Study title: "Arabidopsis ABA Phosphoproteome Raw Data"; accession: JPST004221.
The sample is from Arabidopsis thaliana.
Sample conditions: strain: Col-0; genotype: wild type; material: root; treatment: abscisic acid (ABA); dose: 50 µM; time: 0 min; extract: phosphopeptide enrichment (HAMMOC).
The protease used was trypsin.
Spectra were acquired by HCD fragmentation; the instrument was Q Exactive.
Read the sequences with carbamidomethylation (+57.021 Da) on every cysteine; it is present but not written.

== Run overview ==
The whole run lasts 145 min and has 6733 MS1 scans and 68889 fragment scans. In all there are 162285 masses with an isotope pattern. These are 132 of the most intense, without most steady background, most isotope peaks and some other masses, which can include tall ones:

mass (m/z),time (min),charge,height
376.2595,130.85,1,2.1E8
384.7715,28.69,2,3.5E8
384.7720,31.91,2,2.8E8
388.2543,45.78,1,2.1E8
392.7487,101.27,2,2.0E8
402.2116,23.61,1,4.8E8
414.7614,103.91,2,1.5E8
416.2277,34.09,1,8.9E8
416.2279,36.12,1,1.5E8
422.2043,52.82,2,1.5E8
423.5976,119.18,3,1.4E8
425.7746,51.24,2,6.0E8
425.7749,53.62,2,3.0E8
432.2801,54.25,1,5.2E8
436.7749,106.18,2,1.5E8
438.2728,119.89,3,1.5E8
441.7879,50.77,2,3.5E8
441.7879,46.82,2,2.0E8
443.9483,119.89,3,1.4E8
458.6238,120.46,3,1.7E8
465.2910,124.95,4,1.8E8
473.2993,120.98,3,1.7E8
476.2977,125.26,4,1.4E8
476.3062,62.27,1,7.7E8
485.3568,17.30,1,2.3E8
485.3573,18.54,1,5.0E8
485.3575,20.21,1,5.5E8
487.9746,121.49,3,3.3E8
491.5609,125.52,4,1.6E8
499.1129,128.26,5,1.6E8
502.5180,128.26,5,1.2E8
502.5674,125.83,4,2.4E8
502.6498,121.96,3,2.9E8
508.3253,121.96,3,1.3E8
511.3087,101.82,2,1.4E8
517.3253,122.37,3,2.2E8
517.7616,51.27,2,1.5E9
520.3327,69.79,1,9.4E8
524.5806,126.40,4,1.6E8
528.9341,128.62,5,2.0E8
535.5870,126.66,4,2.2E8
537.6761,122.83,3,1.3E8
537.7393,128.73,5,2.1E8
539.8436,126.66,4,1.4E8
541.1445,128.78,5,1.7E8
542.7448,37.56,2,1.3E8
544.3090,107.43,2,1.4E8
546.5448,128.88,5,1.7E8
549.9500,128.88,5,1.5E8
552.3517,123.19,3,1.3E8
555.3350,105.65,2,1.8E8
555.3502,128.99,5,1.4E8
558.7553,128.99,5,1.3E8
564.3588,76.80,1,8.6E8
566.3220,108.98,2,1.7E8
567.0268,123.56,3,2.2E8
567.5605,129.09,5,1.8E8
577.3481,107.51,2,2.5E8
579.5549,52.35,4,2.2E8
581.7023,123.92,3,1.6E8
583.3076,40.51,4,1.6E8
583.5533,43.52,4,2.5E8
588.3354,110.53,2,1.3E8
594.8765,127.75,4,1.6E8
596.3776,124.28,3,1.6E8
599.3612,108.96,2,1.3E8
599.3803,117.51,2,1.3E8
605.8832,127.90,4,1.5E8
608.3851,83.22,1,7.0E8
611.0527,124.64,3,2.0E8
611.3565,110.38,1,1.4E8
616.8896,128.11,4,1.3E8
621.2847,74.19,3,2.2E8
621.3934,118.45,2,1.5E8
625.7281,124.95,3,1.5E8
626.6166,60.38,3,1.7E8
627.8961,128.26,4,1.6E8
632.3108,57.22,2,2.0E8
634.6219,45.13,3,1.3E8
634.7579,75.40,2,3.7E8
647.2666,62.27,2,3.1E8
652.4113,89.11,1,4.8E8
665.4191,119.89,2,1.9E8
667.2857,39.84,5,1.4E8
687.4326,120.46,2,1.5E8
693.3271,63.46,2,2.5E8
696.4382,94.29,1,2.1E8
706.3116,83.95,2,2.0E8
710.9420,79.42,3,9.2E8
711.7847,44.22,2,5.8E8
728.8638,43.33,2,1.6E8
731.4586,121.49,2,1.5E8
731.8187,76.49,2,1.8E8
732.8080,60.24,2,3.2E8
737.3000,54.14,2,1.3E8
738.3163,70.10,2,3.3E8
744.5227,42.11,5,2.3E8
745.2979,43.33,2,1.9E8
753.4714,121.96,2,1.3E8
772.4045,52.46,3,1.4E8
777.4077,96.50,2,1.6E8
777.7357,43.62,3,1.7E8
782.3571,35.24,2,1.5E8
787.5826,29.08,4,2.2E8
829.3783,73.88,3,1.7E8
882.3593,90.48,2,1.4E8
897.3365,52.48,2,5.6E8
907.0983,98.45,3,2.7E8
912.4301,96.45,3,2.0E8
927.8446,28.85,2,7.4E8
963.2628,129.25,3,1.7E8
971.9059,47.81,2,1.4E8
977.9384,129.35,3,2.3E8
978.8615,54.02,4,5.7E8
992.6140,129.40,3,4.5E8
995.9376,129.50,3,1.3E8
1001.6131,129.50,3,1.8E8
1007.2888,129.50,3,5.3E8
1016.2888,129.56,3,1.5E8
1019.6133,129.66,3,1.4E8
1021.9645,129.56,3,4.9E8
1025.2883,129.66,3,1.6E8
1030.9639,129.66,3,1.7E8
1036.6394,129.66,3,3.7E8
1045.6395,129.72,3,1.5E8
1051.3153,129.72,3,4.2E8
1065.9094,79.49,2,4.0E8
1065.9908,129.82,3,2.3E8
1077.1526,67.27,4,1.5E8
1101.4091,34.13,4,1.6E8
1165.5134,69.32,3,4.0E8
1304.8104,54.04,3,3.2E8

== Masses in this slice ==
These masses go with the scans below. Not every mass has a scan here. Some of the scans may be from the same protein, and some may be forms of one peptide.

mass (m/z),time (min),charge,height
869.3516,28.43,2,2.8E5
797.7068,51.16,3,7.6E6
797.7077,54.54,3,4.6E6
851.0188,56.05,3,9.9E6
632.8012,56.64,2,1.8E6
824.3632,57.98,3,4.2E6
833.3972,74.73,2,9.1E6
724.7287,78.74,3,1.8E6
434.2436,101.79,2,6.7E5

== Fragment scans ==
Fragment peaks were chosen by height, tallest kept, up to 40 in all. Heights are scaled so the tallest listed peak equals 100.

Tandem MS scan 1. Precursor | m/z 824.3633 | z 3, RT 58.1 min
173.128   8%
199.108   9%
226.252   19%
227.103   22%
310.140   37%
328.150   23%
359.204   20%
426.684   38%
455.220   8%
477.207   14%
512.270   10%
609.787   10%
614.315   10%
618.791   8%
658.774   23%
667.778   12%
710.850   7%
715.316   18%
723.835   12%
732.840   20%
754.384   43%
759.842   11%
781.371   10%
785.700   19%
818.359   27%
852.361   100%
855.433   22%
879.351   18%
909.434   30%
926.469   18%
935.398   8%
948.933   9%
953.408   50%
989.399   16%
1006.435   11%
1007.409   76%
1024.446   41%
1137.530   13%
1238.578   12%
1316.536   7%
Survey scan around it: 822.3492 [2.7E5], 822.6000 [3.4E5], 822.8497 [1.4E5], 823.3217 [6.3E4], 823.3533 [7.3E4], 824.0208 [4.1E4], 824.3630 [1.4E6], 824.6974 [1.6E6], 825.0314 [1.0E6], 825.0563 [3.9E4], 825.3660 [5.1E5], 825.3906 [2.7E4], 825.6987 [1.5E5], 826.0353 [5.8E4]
Matched peaks: {"359.204": "y3", "852.361": "y7", "426.684": "y7++", "953.408": "y8", "477.207": "y8++", "1024.446": "y9", "1137.530": "y10", "1238.578": "y11", "732.840": "y13++", "879.351": "b7", "1007.409": "b8", "667.778": "b11++", "759.842": "b13++", "754.384": "y7-H3PO4", "855.433": "y8-H3PO4", "935.398": "y8-H2O", "926.469": "y9-H3PO4", "1006.435": "y9-H2O", "723.835": "y13-H2O++", "781.371": "b7-H3PO4", "909.434": "b8-H3PO4", "989.399": "b8-H2O", "455.220": "b8-H3PO4++", "1316.536": "b11-H2O", "618.791": "b11-H3PO4++", "658.774": "b11-H2O++", "715.316": "b12-H2O++", "710.850": "b13-H3PO4++", "818.359": "prec-H2O+++", "199.108": "int(TP)", "227.103": "int(PE)", "310.140": "int(PET-H2O)", "328.150": "int(PET)", "512.270": "int(PETLA)"}
ID: S(ph)PEKEEVQPETLATPTQS(ph)PSR - 0.85; else S(ph)PEKEEVQPETLATPT(ph)QSPSR - 0.05
The doubt is over which residue is modified.

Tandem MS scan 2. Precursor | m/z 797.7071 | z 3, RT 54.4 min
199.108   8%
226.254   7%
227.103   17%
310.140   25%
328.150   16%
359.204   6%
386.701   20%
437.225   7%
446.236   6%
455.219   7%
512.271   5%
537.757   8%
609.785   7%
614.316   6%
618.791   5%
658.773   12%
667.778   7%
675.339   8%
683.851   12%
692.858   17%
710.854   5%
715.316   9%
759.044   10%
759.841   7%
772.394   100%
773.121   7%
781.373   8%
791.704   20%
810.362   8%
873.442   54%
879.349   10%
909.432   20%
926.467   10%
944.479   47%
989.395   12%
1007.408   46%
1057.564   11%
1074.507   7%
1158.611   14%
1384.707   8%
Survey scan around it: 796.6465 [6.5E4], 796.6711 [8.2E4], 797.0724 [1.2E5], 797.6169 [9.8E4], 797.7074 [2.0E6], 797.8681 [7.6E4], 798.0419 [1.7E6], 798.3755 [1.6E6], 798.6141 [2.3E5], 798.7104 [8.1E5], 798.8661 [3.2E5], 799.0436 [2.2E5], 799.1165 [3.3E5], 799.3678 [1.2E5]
Relative to scan 1, this peptide measures about 79.97 Da lighter. The peaks in common include that scan's b7, b8, b11++, b13++ and y3. Moved by the same mass, divided by the ion's charge: scan 1's y7 to 772.394, y7++ to 386.701, y8 to 873.442, y8++ to 437.225, y9 to 944.479.
Matched peaks: {"359.204": "y3", "446.236": "y4", "675.339": "y6", "772.394": "y7", "386.701": "y7++", "873.442": "y8", "437.225": "y8++", "944.479": "y9", "1057.564": "y10", "1158.611": "y11", "1384.707": "y13", "692.858": "y13++", "879.349": "b7", "1007.408": "b8", "667.778": "b11++", "759.841": "b13++", "810.362": "b14++", "926.467": "y9-H2O", "683.851": "y13-H2O++", "781.373": "b7-H3PO4", "989.395": "b8-H2O", "455.219": "b8-H3PO4++", "618.791": "b11-H3PO4++", "658.773": "b11-H2O++", "715.316": "b12-H2O++", "710.854": "b13-H3PO4++", "791.704": "prec-H2O+++", "199.108": "int(TP)", "227.103": "int(PE)", "310.140": "int(PET-H2O)", "328.150": "int(PET)", "512.271": "int(PETLA)"}
ID: S(ph)PEKEEVQPETLATPTQSPSR - 0.99

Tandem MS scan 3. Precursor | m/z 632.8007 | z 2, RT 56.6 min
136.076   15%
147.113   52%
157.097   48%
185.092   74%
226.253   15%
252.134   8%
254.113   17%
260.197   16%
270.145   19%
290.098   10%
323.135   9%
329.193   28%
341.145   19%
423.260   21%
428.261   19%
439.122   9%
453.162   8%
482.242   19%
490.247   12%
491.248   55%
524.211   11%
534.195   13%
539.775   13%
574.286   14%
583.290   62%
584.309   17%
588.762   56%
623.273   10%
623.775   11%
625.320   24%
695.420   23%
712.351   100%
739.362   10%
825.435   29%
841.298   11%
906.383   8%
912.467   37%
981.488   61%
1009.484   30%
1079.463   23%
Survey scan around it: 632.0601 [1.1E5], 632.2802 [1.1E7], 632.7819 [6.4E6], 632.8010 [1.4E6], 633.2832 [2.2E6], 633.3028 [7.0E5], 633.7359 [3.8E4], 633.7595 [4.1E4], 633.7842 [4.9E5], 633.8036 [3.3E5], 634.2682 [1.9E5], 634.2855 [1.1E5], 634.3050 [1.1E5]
Matched peaks: {"329.193": "y3", "428.261": "y4", "695.420": "y7", "290.098": "b3", "739.362": "b8-H3PO4"}
ID: SSDLS(ph)PAVVPGR - 0.85

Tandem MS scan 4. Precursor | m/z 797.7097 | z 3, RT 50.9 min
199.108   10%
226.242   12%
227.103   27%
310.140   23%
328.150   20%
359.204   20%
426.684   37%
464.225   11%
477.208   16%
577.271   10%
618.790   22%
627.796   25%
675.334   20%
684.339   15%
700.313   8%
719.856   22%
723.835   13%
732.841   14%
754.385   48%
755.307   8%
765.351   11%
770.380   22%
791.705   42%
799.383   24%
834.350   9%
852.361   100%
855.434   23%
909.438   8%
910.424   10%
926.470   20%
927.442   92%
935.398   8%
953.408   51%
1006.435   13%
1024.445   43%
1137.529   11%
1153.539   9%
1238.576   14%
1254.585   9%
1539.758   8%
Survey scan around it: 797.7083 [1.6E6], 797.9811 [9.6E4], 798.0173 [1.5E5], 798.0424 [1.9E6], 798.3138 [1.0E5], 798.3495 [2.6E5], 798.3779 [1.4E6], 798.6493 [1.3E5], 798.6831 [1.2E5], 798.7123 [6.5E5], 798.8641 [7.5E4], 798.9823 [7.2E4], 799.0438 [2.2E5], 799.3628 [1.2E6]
Against scan 1, this peptide measures about 79.96 Da lighter. Shared peaks include that scan's y7, y7++, y8, y8++, y9, y10, y11 and y13++. Moved by the same mass, divided by the ion's charge: that scan's b7 to 799.383, b8 to 927.442, b11++ to 627.796, b13++ to 719.856.
Matched peaks: {"359.204": "y3", "755.307": "y6", "852.361": "y7", "426.684": "y7++", "953.408": "y8", "477.208": "y8++", "1024.445": "y9", "1137.529": "y10", "1238.576": "y11", "732.841": "y13++", "700.313": "b6", "799.383": "b7", "927.442": "b8", "464.225": "b8++", "1153.539": "b10", "577.271": "b10++", "1254.585": "b11", "627.796": "b11++", "684.339": "b12++", "719.856": "b13++", "1539.758": "b14", "770.380": "b14++", "754.385": "y7-H3PO4", "834.350": "y7-H2O", "855.434": "y8-H3PO4", "935.398": "y8-H2O", "926.470": "y9-H3PO4", "1006.435": "y9-H2O", "723.835": "y13-H2O++", "909.438": "b8-H2O", "910.424": "b8-NH3", "618.790": "b11-H2O++", "675.334": "b12-H2O++", "791.705": "prec-H2O+++", "199.108": "int(TP)", "227.103": "int(PE)", "310.140": "int(PET-H2O)", "328.150": "int(PET)"}
ID: SPEKEEVQPETLATPTQS(ph)PSR - 0.95

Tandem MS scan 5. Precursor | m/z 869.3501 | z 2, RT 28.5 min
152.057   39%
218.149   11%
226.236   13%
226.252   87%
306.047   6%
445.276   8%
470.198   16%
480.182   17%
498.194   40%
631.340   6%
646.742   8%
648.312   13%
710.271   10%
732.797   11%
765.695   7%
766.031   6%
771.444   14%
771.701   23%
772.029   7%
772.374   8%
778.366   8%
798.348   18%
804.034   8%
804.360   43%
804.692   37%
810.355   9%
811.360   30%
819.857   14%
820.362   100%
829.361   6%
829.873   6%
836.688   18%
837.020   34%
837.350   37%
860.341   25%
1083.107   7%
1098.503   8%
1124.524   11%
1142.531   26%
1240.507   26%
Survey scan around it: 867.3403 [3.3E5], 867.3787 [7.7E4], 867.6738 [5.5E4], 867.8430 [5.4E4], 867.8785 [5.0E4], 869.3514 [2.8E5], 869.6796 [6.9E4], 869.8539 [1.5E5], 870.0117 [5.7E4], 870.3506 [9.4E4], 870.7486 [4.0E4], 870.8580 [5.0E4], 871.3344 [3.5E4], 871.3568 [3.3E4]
Matched peaks: {"218.149": "y2", "445.276": "y4", "631.340": "y6", "1240.507": "y11", "732.797": "y13++", "498.194": "b5", "710.271": "b7", "1142.531": "y11-H3PO4", "480.182": "b5-H2O", "470.198": "a5", "820.362": "prec-H3PO4++", "860.341": "prec-H2O++"}
ID: GSESHPDTS(ph)EGENLAK - 0.55; else GSESHPDT(ph)SEGENLAK - 0.30
The doubt is over which residue is modified.

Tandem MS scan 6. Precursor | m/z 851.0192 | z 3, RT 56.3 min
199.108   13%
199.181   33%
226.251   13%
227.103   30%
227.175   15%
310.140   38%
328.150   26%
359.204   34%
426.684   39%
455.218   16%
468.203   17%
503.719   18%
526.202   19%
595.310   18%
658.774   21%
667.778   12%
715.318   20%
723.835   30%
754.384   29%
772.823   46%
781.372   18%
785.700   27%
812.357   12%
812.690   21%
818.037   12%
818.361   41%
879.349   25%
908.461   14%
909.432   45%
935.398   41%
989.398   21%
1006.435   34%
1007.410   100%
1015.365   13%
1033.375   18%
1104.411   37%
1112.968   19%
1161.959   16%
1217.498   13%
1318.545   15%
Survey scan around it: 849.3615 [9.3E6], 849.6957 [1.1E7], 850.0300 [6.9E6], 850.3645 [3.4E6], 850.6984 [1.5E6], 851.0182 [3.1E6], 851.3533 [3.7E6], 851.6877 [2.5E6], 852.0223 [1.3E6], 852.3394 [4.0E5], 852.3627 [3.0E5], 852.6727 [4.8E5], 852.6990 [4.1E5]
Compared with scan 1, the neutral mass is about 79.97 Da heavier. Recurring here: that scan's b7, b8, b11++, y3 and y7++. Shifted by that mass, divided by the ion's charge: scan 1's y8 to 1033.375, y9 to 1104.411, y10 to 1217.498, y11 to 1318.545, y13++ to 772.823.
Matched peaks: {"359.204": "y3", "526.202": "y4", "426.684": "y7++", "1033.375": "y8", "1104.411": "y9", "1217.498": "y10", "1318.545": "y11", "772.823": "y13++", "879.349": "b7", "1007.410": "b8", "667.778": "b11++", "754.384": "y7-H3PO4", "935.398": "y8-H3PO4", "1015.365": "y8-H2O", "468.203": "y8-H3PO4++", "1006.435": "y9-H3PO4", "503.719": "y9-H3PO4++", "723.835": "y13-H3PO4++", "781.372": "b7-H3PO4", "909.432": "b8-H3PO4", "989.398": "b8-H2O", "455.218": "b8-H3PO4++", "658.774": "b11-H2O++", "715.318": "b12-H2O++", "818.361": "prec-H3PO4+++", "199.108": "int(PT)", "227.103": "int(PE)", "310.140": "int(PET-H2O)", "328.150": "int(PET)"}
ID: S(ph)PEKEEVQPETLAT(ph)PTQS(ph)PSR - 0.80

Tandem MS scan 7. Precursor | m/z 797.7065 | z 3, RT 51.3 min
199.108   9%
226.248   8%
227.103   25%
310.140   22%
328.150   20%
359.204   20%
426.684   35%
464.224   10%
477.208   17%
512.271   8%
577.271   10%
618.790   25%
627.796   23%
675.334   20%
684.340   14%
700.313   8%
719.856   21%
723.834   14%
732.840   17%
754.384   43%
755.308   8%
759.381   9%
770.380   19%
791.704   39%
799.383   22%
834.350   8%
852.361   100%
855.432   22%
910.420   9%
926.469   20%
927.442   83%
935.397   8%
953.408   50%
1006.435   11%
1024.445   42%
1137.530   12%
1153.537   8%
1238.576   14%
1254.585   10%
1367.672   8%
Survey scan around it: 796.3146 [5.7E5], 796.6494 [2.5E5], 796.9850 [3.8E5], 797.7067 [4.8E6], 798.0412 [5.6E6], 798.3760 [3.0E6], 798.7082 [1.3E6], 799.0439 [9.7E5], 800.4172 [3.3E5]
The same precursor as scan 4 and at about the same time. The peaks in common include that scan's y7, y7++, y8, y8++, y9, y10, y11 and y13++.
Matched peaks: {"359.204": "y3", "755.308": "y6", "852.361": "y7", "426.684": "y7++", "953.408": "y8", "477.208": "y8++", "1024.445": "y9", "1137.530": "y10", "1238.576": "y11", "732.840": "y13++", "700.313": "b6", "799.383": "b7", "927.442": "b8", "464.224": "b8++", "1153.537": "b10", "577.271": "b10++", "1254.585": "b11", "627.796": "b11++", "1367.672": "b12", "684.340": "b12++", "719.856": "b13++", "770.380": "b14++", "754.384": "y7-H3PO4", "834.350": "y7-H2O", "855.432": "y8-H3PO4", "935.397": "y8-H2O", "926.469": "y9-H3PO4", "1006.435": "y9-H2O", "723.834": "y13-H2O++", "910.420": "b8-NH3", "618.790": "b11-H2O++", "675.334": "b12-H2O++", "791.704": "prec-H2O+++", "199.108": "int(TP)", "227.103": "int(PE)", "310.140": "int(PET-H2O)", "328.150": "int(PET)", "512.271": "int(PETLA)"}
ID: SPEKEEVQPETLATPTQS(ph)PSR - 0.95

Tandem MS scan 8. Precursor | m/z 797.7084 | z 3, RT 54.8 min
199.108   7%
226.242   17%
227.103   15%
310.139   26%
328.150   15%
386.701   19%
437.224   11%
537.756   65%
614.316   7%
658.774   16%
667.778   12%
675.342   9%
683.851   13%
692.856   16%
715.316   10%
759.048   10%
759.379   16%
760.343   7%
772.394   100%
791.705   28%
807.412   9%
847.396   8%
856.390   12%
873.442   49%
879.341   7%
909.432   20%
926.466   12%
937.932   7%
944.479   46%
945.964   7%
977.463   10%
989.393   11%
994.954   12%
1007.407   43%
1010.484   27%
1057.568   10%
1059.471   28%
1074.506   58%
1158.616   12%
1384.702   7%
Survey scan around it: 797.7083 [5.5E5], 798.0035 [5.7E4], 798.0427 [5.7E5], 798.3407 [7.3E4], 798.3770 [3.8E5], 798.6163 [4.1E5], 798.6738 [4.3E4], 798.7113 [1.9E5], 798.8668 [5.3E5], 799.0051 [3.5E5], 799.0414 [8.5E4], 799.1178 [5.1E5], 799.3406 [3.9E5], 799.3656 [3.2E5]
Same precursor as scan 2 and at about the same time. The peaks in common include scan 2's y7++, y8, y8++, y9, y10, y11, y13 and y13++.
Matched peaks: {"675.342": "y6", "772.394": "y7", "386.701": "y7++", "873.442": "y8", "437.224": "y8++", "944.479": "y9", "1057.568": "y10", "1158.616": "y11", "1384.702": "y13", "692.856": "y13++", "879.341": "b7", "1007.407": "b8", "667.778": "b11++", "926.466": "y9-H2O", "683.851": "y13-H2O++", "989.393": "b8-H2O", "658.774": "b11-H2O++", "715.316": "b12-H2O++", "791.705": "prec-H2O+++", "199.108": "int(TP)", "227.103": "int(PE)", "310.139": "int(PET-H2O)", "328.150": "int(PET)"}
ID: S(ph)PEKEEVQPETLATPTQSPSR - 0.90

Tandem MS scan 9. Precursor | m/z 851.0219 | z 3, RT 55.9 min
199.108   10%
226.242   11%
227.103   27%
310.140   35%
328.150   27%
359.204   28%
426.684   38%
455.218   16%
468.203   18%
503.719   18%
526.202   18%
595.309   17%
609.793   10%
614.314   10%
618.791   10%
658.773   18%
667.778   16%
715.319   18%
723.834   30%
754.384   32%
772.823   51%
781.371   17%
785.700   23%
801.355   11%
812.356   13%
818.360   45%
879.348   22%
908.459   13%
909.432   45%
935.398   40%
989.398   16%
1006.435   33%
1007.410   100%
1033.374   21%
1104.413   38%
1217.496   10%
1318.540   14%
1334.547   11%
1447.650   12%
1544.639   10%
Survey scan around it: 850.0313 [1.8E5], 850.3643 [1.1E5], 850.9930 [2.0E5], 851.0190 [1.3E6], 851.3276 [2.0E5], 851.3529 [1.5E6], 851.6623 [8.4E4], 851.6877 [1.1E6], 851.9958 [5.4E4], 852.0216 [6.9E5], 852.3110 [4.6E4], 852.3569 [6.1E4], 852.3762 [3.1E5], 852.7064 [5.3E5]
Relative to scan 1, the neutral mass is about 79.98 Da heavier. Shared peaks include scan 1's b7, b8, b11++, y3 and y7++. Moved by the same mass, divided by the ion's charge: that scan's y8 to 1033.374, y9 to 1104.413, y10 to 1217.496, y11 to 1318.540, y13++ to 772.823.
Matched peaks: {"359.204": "y3", "526.202": "y4", "426.684": "y7++", "1033.374": "y8", "1104.413": "y9", "1217.496": "y10", "1318.540": "y11", "1544.639": "y13", "772.823": "y13++", "879.348": "b7", "1007.410": "b8", "1334.547": "b11", "667.778": "b11++", "754.384": "y7-H3PO4", "935.398": "y8-H3PO4", "468.203": "y8-H3PO4++", "1006.435": "y9-H3PO4", "503.719": "y9-H3PO4++", "723.834": "y13-H3PO4++", "781.371": "b7-H3PO4", "909.432": "b8-H3PO4", "989.398": "b8-H2O", "455.218": "b8-H3PO4++", "618.791": "b11-H3PO4++", "658.773": "b11-H2O++", "715.319": "b12-H2O++", "801.355": "b14-H3PO4++", "818.360": "prec-H3PO4+++", "199.108": "int(PT)", "227.103": "int(PE)", "310.140": "int(PET-H2O)", "328.150": "int(PET)"}
ID: S(ph)PEKEEVQPETLAT(ph)PTQS(ph)PSR - 0.80

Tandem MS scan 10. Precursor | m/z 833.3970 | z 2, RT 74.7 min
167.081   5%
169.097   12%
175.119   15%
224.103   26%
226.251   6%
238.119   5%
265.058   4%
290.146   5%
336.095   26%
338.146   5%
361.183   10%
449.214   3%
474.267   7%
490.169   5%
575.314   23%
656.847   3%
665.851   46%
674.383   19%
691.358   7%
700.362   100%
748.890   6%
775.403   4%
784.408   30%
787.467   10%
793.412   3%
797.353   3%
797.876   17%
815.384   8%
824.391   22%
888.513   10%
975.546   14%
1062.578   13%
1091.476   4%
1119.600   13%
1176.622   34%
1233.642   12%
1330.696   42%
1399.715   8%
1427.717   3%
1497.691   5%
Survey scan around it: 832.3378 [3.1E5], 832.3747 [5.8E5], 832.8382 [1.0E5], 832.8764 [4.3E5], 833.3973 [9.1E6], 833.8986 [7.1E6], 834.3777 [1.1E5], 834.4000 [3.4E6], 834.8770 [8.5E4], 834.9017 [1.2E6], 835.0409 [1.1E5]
Matched peaks: {"175.119": "y1", "290.146": "y2", "361.183": "y3", "474.267": "y4", "575.314": "y5", "674.383": "y6", "787.467": "y7", "888.513": "y8", "975.546": "y9", "1062.578": "y10", "1119.600": "y11", "1176.622": "y12", "1233.642": "y13", "1330.696": "y14", "665.851": "y14++", "1497.691": "y15", "797.876": "y16++", "169.097": "b2", "336.095": "b3", "490.169": "b5", "1091.476": "b12", "656.847": "y14-H2O++", "1399.715": "y15-H3PO4", "700.362": "y15-H3PO4++", "748.890": "y16-H3PO4++", "238.119": "b3-H3PO4", "449.214": "b6-H3PO4", "784.408": "prec-H3PO4++", "824.391": "prec-H2O++", "265.058": "int(PS(ph))"}
ID: APS(ph)PGGGSSTIVTLADR - 0.99

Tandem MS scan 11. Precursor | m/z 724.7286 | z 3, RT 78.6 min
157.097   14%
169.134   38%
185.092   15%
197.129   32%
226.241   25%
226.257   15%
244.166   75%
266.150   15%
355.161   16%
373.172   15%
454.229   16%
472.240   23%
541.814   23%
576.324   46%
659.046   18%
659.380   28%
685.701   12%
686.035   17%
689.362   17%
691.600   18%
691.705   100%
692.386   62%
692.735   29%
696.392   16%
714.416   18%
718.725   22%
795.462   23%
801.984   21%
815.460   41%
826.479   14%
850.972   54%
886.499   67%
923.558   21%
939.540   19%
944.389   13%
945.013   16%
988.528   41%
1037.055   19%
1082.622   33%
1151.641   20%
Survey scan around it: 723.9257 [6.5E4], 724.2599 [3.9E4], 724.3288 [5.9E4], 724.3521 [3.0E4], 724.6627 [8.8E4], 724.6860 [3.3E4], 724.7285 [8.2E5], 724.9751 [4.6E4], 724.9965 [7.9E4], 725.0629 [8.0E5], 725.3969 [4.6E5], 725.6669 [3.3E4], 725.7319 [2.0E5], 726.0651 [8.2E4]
Matched peaks: {"244.166": "y2", "714.416": "y6", "815.460": "y7", "886.499": "y8", "1082.622": "y10", "541.814": "y10++", "689.362": "y12++", "850.972": "y15++", "945.013": "y17++", "988.528": "y18++", "1037.055": "y19++", "691.705": "y19+++", "197.129": "b2", "472.240": "b5", "795.462": "b8", "923.558": "b9", "1151.641": "y11-H3PO4", "576.324": "y11-H3PO4++", "801.984": "y15-H3PO4++", "939.540": "y18-H3PO4++", "266.150": "b3-H2O", "454.229": "b5-H2O", "169.134": "a2", "718.725": "prec-H2O+++", "157.097": "int(PS-CO)", "185.092": "int(PS)", "373.172": "int(PSST)"}
ID: VPSSTPLIKS(ph)PVATTQQLPK - 0.99

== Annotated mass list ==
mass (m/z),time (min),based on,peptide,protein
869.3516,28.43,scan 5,GSESHPDTS(ph)EGENLAK (site uncertain),NUA
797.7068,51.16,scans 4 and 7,SPEKEEVQPETLATPTQS(ph)PSR,NUA
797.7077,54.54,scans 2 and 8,S(ph)PEKEEVQPETLATPTQSPSR,NUA
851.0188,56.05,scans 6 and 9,S(ph)PEKEEVQPETLAT(ph)PTQS(ph)PSR (uncertain),"NUA, if the peptide is right"
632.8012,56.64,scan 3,SSDLS(ph)PAVVPGR,NUA
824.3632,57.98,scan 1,S(ph)PEKEEVQPETLATPTQS(ph)PSR (site uncertain),NUA
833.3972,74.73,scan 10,APS(ph)PGGGSSTIVTLADR,NUA
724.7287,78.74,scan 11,VPSSTPLIKS(ph)PVATTQQLPK,NUA
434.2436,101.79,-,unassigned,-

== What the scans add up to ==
- Scans 1, 2, 3, 4, 5, 7, 8, 10 and 11: 5 peptides of Nuclear-pore anchor (NUA, A4GSN8). These scans cover residues 659-670, 1657-1676, 1790-1805, 1911-1931 and 2020-2036 of its 2093 residues. Scans 6 and 9 may belong here too.